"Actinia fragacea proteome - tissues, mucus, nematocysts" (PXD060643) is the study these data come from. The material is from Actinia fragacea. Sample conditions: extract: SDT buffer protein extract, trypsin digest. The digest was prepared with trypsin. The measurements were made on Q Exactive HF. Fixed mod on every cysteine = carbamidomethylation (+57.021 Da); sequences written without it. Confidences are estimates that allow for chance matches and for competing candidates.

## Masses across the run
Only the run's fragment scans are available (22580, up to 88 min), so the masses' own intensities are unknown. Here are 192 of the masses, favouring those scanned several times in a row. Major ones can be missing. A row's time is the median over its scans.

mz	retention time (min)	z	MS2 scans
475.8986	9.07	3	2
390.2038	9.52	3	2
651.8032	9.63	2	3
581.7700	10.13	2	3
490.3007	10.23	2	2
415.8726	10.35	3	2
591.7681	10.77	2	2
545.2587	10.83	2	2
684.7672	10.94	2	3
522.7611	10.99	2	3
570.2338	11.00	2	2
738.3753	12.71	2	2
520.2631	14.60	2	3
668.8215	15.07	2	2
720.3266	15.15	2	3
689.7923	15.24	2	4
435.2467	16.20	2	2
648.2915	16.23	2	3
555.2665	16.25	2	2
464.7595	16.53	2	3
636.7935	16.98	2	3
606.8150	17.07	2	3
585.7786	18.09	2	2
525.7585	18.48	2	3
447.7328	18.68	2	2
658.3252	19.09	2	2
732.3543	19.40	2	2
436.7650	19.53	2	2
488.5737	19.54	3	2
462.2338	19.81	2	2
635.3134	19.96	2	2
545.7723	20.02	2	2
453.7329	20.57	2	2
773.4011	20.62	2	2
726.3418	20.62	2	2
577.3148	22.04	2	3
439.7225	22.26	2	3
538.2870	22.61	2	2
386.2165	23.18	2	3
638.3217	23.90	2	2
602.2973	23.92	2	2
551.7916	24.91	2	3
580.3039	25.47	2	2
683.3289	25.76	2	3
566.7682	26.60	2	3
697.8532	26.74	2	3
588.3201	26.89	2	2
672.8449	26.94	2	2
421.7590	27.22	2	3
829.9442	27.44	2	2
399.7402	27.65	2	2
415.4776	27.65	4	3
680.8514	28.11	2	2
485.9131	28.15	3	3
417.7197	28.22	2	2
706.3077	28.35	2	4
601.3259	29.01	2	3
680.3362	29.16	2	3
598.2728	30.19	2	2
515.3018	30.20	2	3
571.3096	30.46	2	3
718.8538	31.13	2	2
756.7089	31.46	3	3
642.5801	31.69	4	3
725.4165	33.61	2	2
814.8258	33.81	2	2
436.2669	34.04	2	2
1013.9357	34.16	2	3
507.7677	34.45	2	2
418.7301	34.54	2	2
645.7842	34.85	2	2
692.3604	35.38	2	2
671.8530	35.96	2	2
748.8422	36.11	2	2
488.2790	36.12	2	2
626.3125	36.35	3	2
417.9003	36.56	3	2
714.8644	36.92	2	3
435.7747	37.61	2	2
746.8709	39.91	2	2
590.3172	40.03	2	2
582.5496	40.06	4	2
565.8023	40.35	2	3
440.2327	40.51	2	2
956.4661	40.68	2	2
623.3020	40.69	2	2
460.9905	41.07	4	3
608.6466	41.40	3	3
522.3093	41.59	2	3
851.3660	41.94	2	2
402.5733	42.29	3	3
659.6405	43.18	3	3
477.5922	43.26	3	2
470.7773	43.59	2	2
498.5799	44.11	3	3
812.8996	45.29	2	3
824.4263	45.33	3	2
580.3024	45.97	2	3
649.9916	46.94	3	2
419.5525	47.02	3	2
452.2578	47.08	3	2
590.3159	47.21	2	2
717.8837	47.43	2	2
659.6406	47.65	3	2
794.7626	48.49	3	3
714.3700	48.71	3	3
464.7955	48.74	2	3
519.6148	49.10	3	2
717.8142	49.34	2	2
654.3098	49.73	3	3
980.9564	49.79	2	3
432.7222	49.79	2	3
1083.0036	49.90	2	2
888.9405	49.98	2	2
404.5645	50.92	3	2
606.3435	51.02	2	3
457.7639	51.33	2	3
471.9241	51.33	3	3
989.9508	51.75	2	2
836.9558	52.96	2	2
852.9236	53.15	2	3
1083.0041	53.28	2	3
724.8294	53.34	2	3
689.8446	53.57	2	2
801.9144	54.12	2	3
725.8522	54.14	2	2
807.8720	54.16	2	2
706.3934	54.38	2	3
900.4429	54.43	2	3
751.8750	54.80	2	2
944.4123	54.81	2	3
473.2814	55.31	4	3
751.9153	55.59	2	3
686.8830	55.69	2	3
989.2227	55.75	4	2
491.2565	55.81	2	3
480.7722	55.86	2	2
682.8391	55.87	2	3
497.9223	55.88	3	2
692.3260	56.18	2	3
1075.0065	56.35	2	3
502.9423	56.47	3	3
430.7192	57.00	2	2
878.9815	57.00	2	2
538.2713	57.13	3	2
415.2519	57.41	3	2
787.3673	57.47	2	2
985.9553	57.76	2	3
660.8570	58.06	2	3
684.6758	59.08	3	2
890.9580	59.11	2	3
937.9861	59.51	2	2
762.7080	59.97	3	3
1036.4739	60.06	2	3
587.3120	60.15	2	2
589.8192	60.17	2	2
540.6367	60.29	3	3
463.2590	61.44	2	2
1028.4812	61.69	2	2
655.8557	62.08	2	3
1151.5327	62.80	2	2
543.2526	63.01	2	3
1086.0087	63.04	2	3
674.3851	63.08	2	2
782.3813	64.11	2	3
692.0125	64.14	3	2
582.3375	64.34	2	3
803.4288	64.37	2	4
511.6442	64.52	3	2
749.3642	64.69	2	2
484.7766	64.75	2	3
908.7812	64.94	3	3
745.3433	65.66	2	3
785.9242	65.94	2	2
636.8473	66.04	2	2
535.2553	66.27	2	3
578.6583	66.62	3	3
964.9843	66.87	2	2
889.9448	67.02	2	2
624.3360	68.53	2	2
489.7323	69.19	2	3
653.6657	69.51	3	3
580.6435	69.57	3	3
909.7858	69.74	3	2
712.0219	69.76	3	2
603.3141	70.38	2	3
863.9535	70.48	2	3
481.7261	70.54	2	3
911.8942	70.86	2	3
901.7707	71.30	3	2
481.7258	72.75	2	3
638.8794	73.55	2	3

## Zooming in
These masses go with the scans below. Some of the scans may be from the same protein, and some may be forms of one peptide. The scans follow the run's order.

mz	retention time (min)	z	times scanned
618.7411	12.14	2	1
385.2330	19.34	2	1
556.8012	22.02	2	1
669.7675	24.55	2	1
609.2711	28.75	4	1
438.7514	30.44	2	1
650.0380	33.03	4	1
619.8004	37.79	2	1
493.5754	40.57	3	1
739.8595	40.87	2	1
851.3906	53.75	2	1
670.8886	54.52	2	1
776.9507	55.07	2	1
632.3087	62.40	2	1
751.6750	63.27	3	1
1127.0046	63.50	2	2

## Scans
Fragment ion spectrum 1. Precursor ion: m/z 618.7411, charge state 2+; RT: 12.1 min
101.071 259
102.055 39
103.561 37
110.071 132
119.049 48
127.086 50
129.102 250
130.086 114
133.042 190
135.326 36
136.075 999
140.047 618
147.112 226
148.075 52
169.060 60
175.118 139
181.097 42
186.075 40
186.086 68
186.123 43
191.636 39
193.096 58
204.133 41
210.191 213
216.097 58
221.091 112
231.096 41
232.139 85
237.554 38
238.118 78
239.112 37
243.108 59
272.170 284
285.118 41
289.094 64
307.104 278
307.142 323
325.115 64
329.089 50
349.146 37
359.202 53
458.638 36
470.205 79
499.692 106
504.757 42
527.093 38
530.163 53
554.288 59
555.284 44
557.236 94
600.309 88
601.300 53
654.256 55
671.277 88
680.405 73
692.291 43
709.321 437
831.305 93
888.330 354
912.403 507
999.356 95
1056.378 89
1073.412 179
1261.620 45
Annotation: 147.112: y1, 307.142: y2, 470.205: y3, 557.236: y4, 671.277: y5, 831.305: y6, 888.330: y7, 1073.412: y9, 221.091: b2, 349.146: b3, 129.102: y1-18, 130.086: y1-17, 654.256: y5-17, 999.356: y8-17, 499.692: y8-18^2+, 1056.378: y9-17, 193.096: a2, 243.108: int GQG, 101.071: imm. Q, 133.042: imm. C(cam), 136.075: imm. Y
Rank 1: YGQGCNSYCK
Conf.: firm

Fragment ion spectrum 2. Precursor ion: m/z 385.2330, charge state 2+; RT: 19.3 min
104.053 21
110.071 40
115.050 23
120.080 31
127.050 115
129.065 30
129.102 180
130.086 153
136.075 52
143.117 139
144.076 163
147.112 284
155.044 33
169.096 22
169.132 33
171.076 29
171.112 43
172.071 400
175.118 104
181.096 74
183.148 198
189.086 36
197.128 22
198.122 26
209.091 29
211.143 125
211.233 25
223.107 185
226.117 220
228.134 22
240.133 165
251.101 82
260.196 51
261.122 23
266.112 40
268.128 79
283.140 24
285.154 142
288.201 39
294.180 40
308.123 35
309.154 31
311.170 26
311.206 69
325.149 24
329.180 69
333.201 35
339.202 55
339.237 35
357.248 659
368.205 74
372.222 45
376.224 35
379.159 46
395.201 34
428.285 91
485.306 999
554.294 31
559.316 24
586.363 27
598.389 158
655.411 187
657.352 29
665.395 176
Annotation: 147.112: y1, 260.196: y2, 357.248: y3, 428.285: y4, 485.306: y5, 598.389: y6, 655.411: y7, 172.071: b2, 285.154: b3, 129.102: y1-18, 130.086: y1-17, 339.237: y3-18, 155.044: b2-17, 268.128: b3-17, 325.149: b4-17, 395.201: b5-18, 144.076: a2, 376.224: precursor-18^2+, 129.065: int GA, 143.117: int GL-28, 169.096: int AP, 171.112: int GL, 183.148: int PI-28, 211.143: int PI, 226.117: int GAP, 228.134: int GLG, 339.202: int LGAP
Rank 1: NGLGAPIK
Conf.: firm

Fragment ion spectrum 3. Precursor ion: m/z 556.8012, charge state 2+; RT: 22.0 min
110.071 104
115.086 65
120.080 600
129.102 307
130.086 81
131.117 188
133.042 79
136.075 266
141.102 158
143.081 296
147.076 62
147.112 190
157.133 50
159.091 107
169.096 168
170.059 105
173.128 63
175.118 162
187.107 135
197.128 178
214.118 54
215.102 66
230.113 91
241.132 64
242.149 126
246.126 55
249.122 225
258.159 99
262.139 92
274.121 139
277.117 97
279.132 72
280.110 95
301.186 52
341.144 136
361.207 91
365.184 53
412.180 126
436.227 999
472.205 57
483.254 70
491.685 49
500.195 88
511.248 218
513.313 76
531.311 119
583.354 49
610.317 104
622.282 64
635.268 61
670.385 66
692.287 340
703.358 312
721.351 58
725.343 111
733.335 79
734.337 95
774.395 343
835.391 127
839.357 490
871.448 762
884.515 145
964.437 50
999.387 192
Annotation: 147.112: y1, 262.139: y2, 361.207: y3, 531.311: y5, 703.358: y7, 774.395: y8, 871.448: y9, 436.227: y9^2+, 143.081: b2, 242.149: b3, 129.102: y1-18, 130.086: y1-17, 115.086: a2, 341.144: int PAGD, 412.180: int PAGDA, 511.248: int PAGDAV
Rank 1: AAVPAGDAVVDK
Conf.: firm

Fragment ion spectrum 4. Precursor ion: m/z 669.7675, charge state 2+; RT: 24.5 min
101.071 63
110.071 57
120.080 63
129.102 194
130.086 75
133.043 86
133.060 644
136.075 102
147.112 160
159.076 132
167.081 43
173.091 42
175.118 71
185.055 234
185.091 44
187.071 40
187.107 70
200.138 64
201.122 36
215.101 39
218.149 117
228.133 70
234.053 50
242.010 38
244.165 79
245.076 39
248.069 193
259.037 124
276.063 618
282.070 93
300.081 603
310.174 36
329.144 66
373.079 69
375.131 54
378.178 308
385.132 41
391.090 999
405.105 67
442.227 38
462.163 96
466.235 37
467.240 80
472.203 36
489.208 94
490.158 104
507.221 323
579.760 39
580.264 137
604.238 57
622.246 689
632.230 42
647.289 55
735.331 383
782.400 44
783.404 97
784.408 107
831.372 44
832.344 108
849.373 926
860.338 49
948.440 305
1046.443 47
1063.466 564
Annotation: 147.112: y1, 218.149: y2, 378.178: y3, 507.221: y4, 622.246: y5, 735.331: y6, 849.373: y7, 948.440: y8, 1063.466: y9, 276.063: b2, 391.090: b3, 490.158: b4, 129.102: y1-18, 130.086: y1-17, 200.138: y2-18, 201.122: y2-17, 489.208: y4-18, 604.238: y5-18, 832.344: y7-17, 1046.443: y9-17, 373.079: b3-18, 248.069: a2, 462.163: a4, 187.107: int DV-28, 215.101: int DV, 228.133: int NI, 245.076: int DE, 329.144: int DVN, 375.131: int CDV, 405.105: int DEC, 442.227: int DVNI, 472.203: int NIDE, 133.043: imm. C(cam)
Rank 1: DCDVNIDECAK
Conf.: firm

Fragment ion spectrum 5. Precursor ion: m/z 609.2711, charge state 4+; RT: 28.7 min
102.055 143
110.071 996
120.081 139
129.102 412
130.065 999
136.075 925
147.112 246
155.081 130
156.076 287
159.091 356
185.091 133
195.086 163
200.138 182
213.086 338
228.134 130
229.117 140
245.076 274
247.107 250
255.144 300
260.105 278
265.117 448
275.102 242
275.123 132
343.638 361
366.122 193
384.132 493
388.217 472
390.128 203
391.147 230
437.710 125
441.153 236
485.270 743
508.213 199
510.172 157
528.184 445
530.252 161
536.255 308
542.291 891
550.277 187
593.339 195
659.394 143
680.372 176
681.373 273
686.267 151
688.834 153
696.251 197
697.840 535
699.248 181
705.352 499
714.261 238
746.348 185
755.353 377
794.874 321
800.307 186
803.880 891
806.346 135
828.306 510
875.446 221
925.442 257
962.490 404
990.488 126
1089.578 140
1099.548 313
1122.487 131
Annotation: 147.112: y1, 388.217: y4, 485.270: y5, 542.291: y6, 705.352: y7, 962.490: y10, 1099.548: y11, 550.277: y11^2+, 697.840: y14^2+, 755.353: y15^2+, 803.880: y16^2+, 536.255: y16^3+, 384.132: b3, 441.153: b4, 528.184: b5, 714.261: b6, 828.306: b7, 129.102: y1-18, 688.834: y14-18^2+, 746.348: y15-18^2+, 794.874: y16-18^2+, 366.122: b3-18, 510.172: b5-18, 696.251: b6-18, 800.307: b15-17^2+, 686.267: a6, 155.081: int GP, 185.091: int PD-28, 195.086: int HG, 213.086: int PD, 275.123: int HH, 508.213: int PDTGH, 110.071: imm. H, 136.075: imm. Y, 159.091: imm. W
Rank 1: DMHGSWNPDTGHHSGLYGPPGSK
Conf.: firm

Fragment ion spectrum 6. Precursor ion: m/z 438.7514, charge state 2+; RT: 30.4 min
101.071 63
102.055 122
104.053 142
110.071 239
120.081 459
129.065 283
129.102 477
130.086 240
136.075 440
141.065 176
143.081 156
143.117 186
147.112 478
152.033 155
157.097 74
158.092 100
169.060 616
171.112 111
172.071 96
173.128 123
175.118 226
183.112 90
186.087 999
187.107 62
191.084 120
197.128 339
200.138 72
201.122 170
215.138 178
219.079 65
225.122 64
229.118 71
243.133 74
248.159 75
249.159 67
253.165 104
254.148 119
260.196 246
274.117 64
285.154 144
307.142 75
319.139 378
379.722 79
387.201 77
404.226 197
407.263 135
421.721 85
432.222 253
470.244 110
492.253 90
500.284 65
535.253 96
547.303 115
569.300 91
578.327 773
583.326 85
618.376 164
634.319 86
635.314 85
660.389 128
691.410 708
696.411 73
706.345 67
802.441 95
Annotation: 147.112: y1, 260.196: y2, 407.263: y3, 578.327: y5, 691.410: y6, 186.087: b2, 129.102: y1-18, 130.086: y1-17, 802.441: y7-17, 169.060: b2-17, 158.092: a2, 143.117: int IG-28, 171.112: int IG, 172.071: int GN, 285.154: int IGN, 319.139: int GNF, 432.222: int IGNF, 101.071: imm. Q, 120.081: imm. F
Rank 1: GQIGNFIK
Conf.: firm

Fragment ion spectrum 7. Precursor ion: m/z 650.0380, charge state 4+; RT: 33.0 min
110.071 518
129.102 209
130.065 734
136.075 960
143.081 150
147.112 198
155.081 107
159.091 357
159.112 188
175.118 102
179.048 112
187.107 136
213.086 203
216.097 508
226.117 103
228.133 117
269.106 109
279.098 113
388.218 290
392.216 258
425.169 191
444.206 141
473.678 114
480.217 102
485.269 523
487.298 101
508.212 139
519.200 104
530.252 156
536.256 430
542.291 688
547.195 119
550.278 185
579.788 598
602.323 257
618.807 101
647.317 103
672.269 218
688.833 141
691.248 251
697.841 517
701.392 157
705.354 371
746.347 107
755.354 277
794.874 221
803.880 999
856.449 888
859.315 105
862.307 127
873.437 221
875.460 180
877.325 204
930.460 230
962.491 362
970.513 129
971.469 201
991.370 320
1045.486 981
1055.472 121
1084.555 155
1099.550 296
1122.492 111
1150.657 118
Against scan 5, this peptide measures about 163.07 Da heavier. Recurring here: that scan's y7, y10, y11, y11^2+, y14^2+, y15^2+, y16^2+ and y16^3+. Moved by the same mass: that scan's b3 to 547.195 (b4 here), b5 to 691.248 (b6 here), b6 to 877.325 (b7 here), b7 to 991.370 (b8 here).
Annotation: 147.112: y1, 388.218: y4, 485.269: y5, 542.291: y6, 705.354: y7, 875.460: y9, 962.491: y10, 1099.550: y11, 550.278: y11^2+, 618.807: y12^2+, 647.317: y13^2+, 697.841: y14^2+, 755.354: y15^2+, 803.880: y16^2+, 536.256: y16^3+, 279.098: b2, 547.195: b4, 691.248: b6, 877.325: b7, 991.370: b8, 129.102: y1-18, 688.833: y14-18^2+, 746.347: y15-18^2+, 794.874: y16-18^2+, 859.315: b7-18, 519.200: a4, 155.081: int GP, 213.086: int PD, 269.106: int MH, 508.212: int PDTGH, 110.071: imm. H, 136.075: imm. Y, 159.091: imm. W
Rank 1: YDMHGSWNPDTGHHSGLYGPPGSK
Conf.: firm

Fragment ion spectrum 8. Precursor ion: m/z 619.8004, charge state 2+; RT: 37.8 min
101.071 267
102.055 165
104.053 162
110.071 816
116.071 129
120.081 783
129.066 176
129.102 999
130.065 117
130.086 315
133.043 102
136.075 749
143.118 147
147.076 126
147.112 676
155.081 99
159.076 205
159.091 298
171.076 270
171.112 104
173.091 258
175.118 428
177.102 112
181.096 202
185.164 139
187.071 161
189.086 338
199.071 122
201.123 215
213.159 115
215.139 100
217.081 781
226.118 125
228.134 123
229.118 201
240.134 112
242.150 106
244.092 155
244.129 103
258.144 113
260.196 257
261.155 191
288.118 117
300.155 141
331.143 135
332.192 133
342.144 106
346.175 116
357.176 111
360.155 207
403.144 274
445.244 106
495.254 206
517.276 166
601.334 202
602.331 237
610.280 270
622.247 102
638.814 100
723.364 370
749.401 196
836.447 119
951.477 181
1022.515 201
Annotation: 147.112: y1, 261.155: y2, 332.192: y3, 495.254: y4, 610.280: y5, 723.364: y6, 836.447: y7, 951.477: y8, 1022.515: y9, 217.081: b2, 288.118: b3, 403.144: b4, 129.102: y1-18, 130.086: y1-17, 244.129: y2-17, 199.071: b2-18, 189.086: a2, 300.155: int ADI, 136.075: imm. Y
Rank 1: TDADIIDYANK
Conf.: firm

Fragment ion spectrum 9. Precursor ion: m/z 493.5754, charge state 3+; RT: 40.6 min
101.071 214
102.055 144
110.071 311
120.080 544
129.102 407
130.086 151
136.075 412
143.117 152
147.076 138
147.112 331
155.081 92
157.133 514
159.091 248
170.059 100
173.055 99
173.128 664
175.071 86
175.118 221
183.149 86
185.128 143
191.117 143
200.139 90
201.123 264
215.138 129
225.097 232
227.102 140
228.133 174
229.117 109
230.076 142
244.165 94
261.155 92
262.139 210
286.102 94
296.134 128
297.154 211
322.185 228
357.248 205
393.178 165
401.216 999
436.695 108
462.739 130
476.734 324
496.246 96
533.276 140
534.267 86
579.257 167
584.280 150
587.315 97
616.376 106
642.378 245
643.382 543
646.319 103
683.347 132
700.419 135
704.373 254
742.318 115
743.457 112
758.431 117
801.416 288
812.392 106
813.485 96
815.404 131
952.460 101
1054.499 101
Annotation: 147.112: y1, 262.139: y2, 393.178: y3, 579.257: y4, 742.318: y5, 1054.499: y8, 201.123: b2, 496.246: b5, 129.102: y1-18, 130.086: y1-17, 173.128: a2, 296.134: int SHA, 322.185: int HAL, 101.071: imm. Q, 110.071: imm. H, 136.075: imm. Y, 159.091: imm. W
Rank 1: TVSHALQYWMDK
Conf.: firm

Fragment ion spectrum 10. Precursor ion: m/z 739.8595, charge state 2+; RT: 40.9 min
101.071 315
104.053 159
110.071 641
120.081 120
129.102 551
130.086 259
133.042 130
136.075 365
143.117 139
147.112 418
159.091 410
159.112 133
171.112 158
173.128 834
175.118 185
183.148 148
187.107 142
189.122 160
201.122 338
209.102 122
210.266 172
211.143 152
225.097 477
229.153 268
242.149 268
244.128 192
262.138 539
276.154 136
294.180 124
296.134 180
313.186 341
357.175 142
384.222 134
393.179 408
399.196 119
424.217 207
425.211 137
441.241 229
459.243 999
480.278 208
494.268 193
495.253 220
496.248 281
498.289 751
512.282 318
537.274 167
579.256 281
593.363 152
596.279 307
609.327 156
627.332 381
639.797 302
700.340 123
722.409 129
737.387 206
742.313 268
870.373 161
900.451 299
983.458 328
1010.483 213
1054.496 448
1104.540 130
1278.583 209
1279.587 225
The same neutral mass as scan 9, in a different charge state and at about the same time. The peaks in common include scan 9's b2, b5, y1, y2, y3, y4, y5 and y8.
Annotation: 147.112: y1, 262.138: y2, 393.179: y3, 579.256: y4, 742.313: y5, 870.373: y6, 983.458: y7, 1054.496: y8, 596.279: y9^2+, 1278.583: y10, 639.797: y10^2+, 201.122: b2, 425.211: b4, 496.248: b5, 609.327: b6, 737.387: b7, 900.451: b8, 129.102: y1-18, 130.086: y1-17, 244.128: y2-18, 173.128: a2, 159.112: int VS-28, 187.107: int VS, 209.102: int HA, 225.097: int SH, 242.149: int LQ, 296.134: int SHA, 313.186: int ALQ, 101.071: imm. Q, 104.053: imm. M, 110.071: imm. H, 136.075: imm. Y, 159.091: imm. W, 1279.587: y10 iso1
Rank 1: TVSHALQYWMDK
Conf.: firm

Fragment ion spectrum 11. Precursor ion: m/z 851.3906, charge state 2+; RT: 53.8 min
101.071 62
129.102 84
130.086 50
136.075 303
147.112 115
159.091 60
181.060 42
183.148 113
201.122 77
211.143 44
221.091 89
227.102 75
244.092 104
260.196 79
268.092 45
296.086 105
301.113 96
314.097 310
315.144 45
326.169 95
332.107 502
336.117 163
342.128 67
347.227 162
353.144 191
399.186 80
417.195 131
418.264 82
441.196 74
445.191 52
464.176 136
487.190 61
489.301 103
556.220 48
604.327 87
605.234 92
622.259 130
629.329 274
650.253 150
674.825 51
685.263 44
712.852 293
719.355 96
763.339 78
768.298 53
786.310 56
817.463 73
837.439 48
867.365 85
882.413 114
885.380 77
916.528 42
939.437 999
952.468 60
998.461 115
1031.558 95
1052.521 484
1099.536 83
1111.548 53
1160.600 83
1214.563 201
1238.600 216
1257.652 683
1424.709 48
Annotation: 147.112: y1, 260.196: y2, 347.227: y3, 418.264: y4, 489.301: y5, 604.327: y6, 719.355: y7, 882.413: y8, 939.437: y9, 1052.521: y10, 1238.600: y11, 221.091: b2, 336.117: b3, 464.176: b4, 650.253: b5, 763.339: b6, 129.102: y1-18, 130.086: y1-17, 674.825: y12-18^2+, 622.259: a5, 201.122: int SL, 244.092: int DQ, 301.113: int GDQ, 315.144: int QW, 487.190: int GDQW, 101.071: imm. Q, 136.075: imm. Y, 159.091: imm. W
Rank 1: YGDQWIGYDDAASLK
Conf.: firm

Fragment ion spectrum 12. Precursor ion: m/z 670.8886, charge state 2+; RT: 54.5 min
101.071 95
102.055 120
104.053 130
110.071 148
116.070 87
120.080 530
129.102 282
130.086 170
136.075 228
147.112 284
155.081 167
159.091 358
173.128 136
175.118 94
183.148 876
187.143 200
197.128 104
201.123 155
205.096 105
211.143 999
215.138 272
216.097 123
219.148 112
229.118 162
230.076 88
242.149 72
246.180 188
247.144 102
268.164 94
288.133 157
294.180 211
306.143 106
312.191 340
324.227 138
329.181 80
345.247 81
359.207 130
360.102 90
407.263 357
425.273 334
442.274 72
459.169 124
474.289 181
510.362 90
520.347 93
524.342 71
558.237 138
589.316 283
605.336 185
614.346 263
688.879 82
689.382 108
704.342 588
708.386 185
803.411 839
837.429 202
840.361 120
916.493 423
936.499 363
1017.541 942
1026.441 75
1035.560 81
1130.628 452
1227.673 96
Annotation: 147.112: y1, 246.180: y2, 345.247: y3, 474.289: y4, 589.316: y5, 704.342: y6, 803.411: y7, 916.493: y8, 1017.541: y9, 1130.628: y10, 1227.673: y11, 614.346: y11^2+, 211.143: b2, 324.227: b3, 425.273: b4, 129.102: y1-18, 130.086: y1-17, 605.336: y11-18^2+, 407.263: b4-18, 520.347: b5-18, 183.148: a2, 187.143: int LT-28, 197.128: int LT-18, 201.123: int EV-28, 215.138: int LT, 229.118: int EV, 294.180: int PLT-18, 312.191: int PLT, 360.102: int N[Deamidated]DE, 459.169: int VN[Deamidated]DE, 524.342: int PLTIV, 102.055: imm. E
Rank 1: LPLTIVN[Deamidated]DEVVK
Conf.: firm

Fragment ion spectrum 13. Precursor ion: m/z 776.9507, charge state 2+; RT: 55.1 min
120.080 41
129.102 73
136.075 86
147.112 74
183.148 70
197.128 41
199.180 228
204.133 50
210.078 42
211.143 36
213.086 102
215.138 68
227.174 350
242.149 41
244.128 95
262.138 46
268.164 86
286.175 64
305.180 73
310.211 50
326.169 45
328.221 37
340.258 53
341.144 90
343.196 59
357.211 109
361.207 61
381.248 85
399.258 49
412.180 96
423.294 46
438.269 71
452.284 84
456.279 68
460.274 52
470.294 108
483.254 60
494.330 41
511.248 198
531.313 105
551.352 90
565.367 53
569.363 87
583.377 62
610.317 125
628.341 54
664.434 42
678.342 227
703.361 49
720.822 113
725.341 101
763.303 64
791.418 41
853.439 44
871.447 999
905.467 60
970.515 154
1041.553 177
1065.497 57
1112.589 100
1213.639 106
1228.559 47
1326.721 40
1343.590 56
Relative to scan 3, the neutral mass is about 440.30 Da heavier. The peaks in common include that scan's y1, y2, y3, y5, y7 and y9. Moved by the same mass: that scan's b2 to 583.377 (b6 here).
Annotation: 147.112: y1, 262.138: y2, 361.207: y3, 460.274: y4, 531.313: y5, 703.361: y7, 871.447: y9, 970.515: y10, 1041.553: y11, 1112.589: y12, 1213.639: y13, 1326.721: y14, 227.174: b2, 340.258: b3, 583.377: b6, 129.102: y1-18, 244.128: y2-18, 343.196: y3-18, 853.439: y9-18, 423.294: b4-18, 494.330: b5-18, 565.367: b6-18, 664.434: b7-18, 199.180: a2, 197.128: int VP, 215.138: int LT, 242.149: int AAV, 268.164: int AVP, 286.175: int LTA, 310.211: int LLT-18, 328.221: int LLT, 341.144: int PAGD, 357.211: int LTAA, 399.258: int LLTA, 412.180: int PAGDA, 511.248: int PAGDAV
Rank 1: LLLTAAVPAGDAVVDK
Conf.: firm

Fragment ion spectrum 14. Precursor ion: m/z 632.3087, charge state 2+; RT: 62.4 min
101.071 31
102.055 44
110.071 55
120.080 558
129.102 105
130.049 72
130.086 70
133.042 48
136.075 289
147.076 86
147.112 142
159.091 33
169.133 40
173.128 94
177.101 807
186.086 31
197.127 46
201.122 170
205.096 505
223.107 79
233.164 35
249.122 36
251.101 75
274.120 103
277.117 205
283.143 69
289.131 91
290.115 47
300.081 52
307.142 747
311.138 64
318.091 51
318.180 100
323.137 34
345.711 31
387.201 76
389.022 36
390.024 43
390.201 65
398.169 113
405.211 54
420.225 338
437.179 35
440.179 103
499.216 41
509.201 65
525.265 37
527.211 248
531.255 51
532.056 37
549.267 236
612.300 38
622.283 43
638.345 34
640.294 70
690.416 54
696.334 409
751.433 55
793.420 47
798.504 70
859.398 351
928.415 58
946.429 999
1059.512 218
Annotation: 147.112: y1, 307.142: y2, 420.225: y3, 549.267: y4, 696.334: y5, 859.398: y6, 946.429: y7, 1059.512: y8, 205.096: b2, 318.180: b3, 405.211: b4, 129.102: y1-18, 130.086: y1-17, 289.131: y2-18, 290.115: y2-17, 531.255: y4-18, 928.415: y7-18, 387.201: b4-18, 177.101: a2, 173.128: int IS-28, 201.122: int IS, 223.107: int SY-28, 249.122: int FE-28, 251.101: int SY, 274.120: int IC, 277.117: int FE, 283.143: int YF-28, 311.138: int YF, 390.201: int FEI, 398.169: int SYF, 440.179: int YFE, 527.211: int SYFE, 102.055: imm. E, 120.080: imm. F, 133.042: imm. C(cam), 136.075: imm. Y
Rank 1: GFISYFEICK
Conf.: firm

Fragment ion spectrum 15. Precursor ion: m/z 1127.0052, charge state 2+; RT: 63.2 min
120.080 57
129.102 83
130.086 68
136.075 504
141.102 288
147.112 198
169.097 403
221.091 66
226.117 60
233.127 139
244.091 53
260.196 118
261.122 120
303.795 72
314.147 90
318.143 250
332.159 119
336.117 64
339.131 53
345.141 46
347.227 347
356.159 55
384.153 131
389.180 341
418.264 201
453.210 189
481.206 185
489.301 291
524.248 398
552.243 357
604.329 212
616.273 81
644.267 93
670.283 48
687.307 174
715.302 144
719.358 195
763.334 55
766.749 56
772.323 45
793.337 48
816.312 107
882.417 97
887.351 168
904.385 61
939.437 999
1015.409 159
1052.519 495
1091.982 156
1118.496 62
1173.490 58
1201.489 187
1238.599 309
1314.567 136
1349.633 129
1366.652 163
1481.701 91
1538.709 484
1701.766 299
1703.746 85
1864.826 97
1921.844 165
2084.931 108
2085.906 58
Compared with scan 11, the neutral mass is about 551.23 Da heavier. The peaks in common include scan 11's y4, y5, y6, y7, y8, y9, y10 and y11. Moved by the same mass: that scan's b2 to 772.323 (b7 here), b3 to 887.351 (b8 here), b4 to 1015.409 (b9 here), b5 to 1201.489 (b10 here), b6 to 1314.567 (b11 here).
Annotation: 147.112: y1, 260.196: y2, 347.227: y3, 418.264: y4, 489.301: y5, 604.329: y6, 719.358: y7, 882.417: y8, 939.437: y9, 1052.519: y10, 1238.599: y11, 1366.652: y12, 1538.709: y14, 1701.766: y15, 1864.826: y16, 1921.844: y17, 2084.931: y18, 169.097: b2, 332.159: b3, 389.180: b4, 552.243: b5, 715.302: b6, 772.323: b7, 887.351: b8, 1015.409: b9, 1201.489: b10, 1314.567: b11, 129.102: y1-18, 130.086: y1-17, 1349.633: y12-17, 314.147: b3-18, 141.102: a2, 524.248: a5, 687.307: a6, 1173.490: a10, 1118.496: precursor-17^2+, 221.091: int YG, 233.127: int PY-28, 244.091: int DQ, 261.122: int PY, 318.143: int PYG, 336.117: int YGD, 345.141: int DAAS, 384.153: int YGY, 481.206: int PYGY, 644.267: int PYGYY, 136.075: imm. Y
Rank 1: APYGYYGDQWIGYDDAASLK
Conf.: firm

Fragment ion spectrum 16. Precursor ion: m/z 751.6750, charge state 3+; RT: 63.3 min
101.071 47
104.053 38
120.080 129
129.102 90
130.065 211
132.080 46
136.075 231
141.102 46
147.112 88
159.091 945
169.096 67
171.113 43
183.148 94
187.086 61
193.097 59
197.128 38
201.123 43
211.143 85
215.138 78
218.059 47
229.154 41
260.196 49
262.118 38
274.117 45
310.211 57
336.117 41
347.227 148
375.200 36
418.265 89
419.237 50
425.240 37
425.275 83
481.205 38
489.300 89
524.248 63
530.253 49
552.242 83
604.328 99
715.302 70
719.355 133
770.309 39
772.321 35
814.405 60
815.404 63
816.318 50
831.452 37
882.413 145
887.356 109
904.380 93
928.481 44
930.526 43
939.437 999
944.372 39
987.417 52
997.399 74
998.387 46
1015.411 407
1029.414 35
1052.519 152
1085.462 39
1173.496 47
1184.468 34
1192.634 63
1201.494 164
The same neutral mass as scan 15, at another charge and at about the same time. Recurring here: scan 15's y3, y4, y5, y6, y7, y8, y9 and y10.
Annotation: 147.112: y1, 260.196: y2, 347.227: y3, 418.265: y4, 489.300: y5, 604.328: y6, 719.355: y7, 882.413: y8, 939.437: y9, 1052.519: y10, 169.096: b2, 552.242: b5, 715.302: b6, 772.321: b7, 887.356: b8, 1015.411: b9, 1201.494: b10, 129.102: y1-18, 201.123: y4-17^2+, 997.399: b9-18, 998.387: b9-17, 1184.468: b10-17, 141.102: a2, 524.248: a5, 987.417: a9, 1173.496: a10, 171.113: int IG, 336.117: int YGD, 481.205: int PYGY, 101.071: imm. Q, 136.075: imm. Y, 159.091: imm. W
Rank 1: APYGYYGDQWIGYDDAASLK
Conf.: firm

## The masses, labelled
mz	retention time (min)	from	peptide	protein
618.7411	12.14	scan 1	YGQGCNSYCK	Fibropellin-1-like isoform X1 (A0A6P8IN81)
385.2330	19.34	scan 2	NGLGAPIK	Acidic mammalian chitinase-like (A0A6P8HE76)
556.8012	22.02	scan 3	AAVPAGDAVVDK	Acidic mammalian chitinase-like (A0A6P8HE76)
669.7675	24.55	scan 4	DCDVNIDECAK	Fibropellin-1-like isoform X1 (A0A6P8IN81)
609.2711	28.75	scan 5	DMHGSWNPDTGHHSGLYGPPGSK	Acidic mammalian chitinase-like (A0A6P8HE76)
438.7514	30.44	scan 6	GQIGNFIK	Uncharacterized protein LOC116300823 (A0A6P8IFX5)
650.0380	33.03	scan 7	YDMHGSWNPDTGHHSGLYGPPGSK	Acidic mammalian chitinase-like (A0A6P8HE76)
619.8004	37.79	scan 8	TDADIIDYANK	Uncharacterized protein LOC116300823 (A0A6P8IFX5)
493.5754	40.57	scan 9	TVSHALQYWMDK	Acidic mammalian chitinase-like (A0A6P8HE76)
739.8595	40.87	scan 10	TVSHALQYWMDK	Acidic mammalian chitinase-like (A0A6P8HE76)
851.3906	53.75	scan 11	YGDQWIGYDDAASLK	Acidic mammalian chitinase-like (A0A6P8HE76)
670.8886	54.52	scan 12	LPLTIVN[Deamidated]DEVVK	Acidic mammalian chitinase-like (A0A6P8HE76)
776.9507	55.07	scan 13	LLLTAAVPAGDAVVDK	Acidic mammalian chitinase-like (A0A6P8HE76)
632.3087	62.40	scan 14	GFISYFEICK	Acidic mammalian chitinase-like (A0A6P8HE76)
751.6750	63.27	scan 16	APYGYYGDQWIGYDDAASLK	Acidic mammalian chitinase-like (A0A6P8HE76)
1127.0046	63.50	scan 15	APYGYYGDQWIGYDDAASLK	Acidic mammalian chitinase-like (A0A6P8HE76)

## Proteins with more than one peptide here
- Scans 1 and 4: 2 peptides of Fibropellin-1-like isoform X1 (LOC116303155, A0A6P8IN81, Actinia tenebrosa). These scans cover residues 384-394 and 551-560 of its 611 residues.
- Scans 2, 3, 5, 7, 9, 10, 11, 12, 13, 14, 15 and 16: 10 peptides of Acidic mammalian chitinase-like (LOC116288316, A0A6P8HE76, Actinia tenebrosa). These scans cover residues 181-196, 215-238, 240-251, 277-284 and 297-338 of its 428 residues.
- Scans 6 and 8: 2 peptides of Uncharacterized protein LOC116300823 (LOC116300823, A0A6P8IFX5, Actinia tenebrosa). These scans cover residues 74-84 and 268-275 of its 364 residues.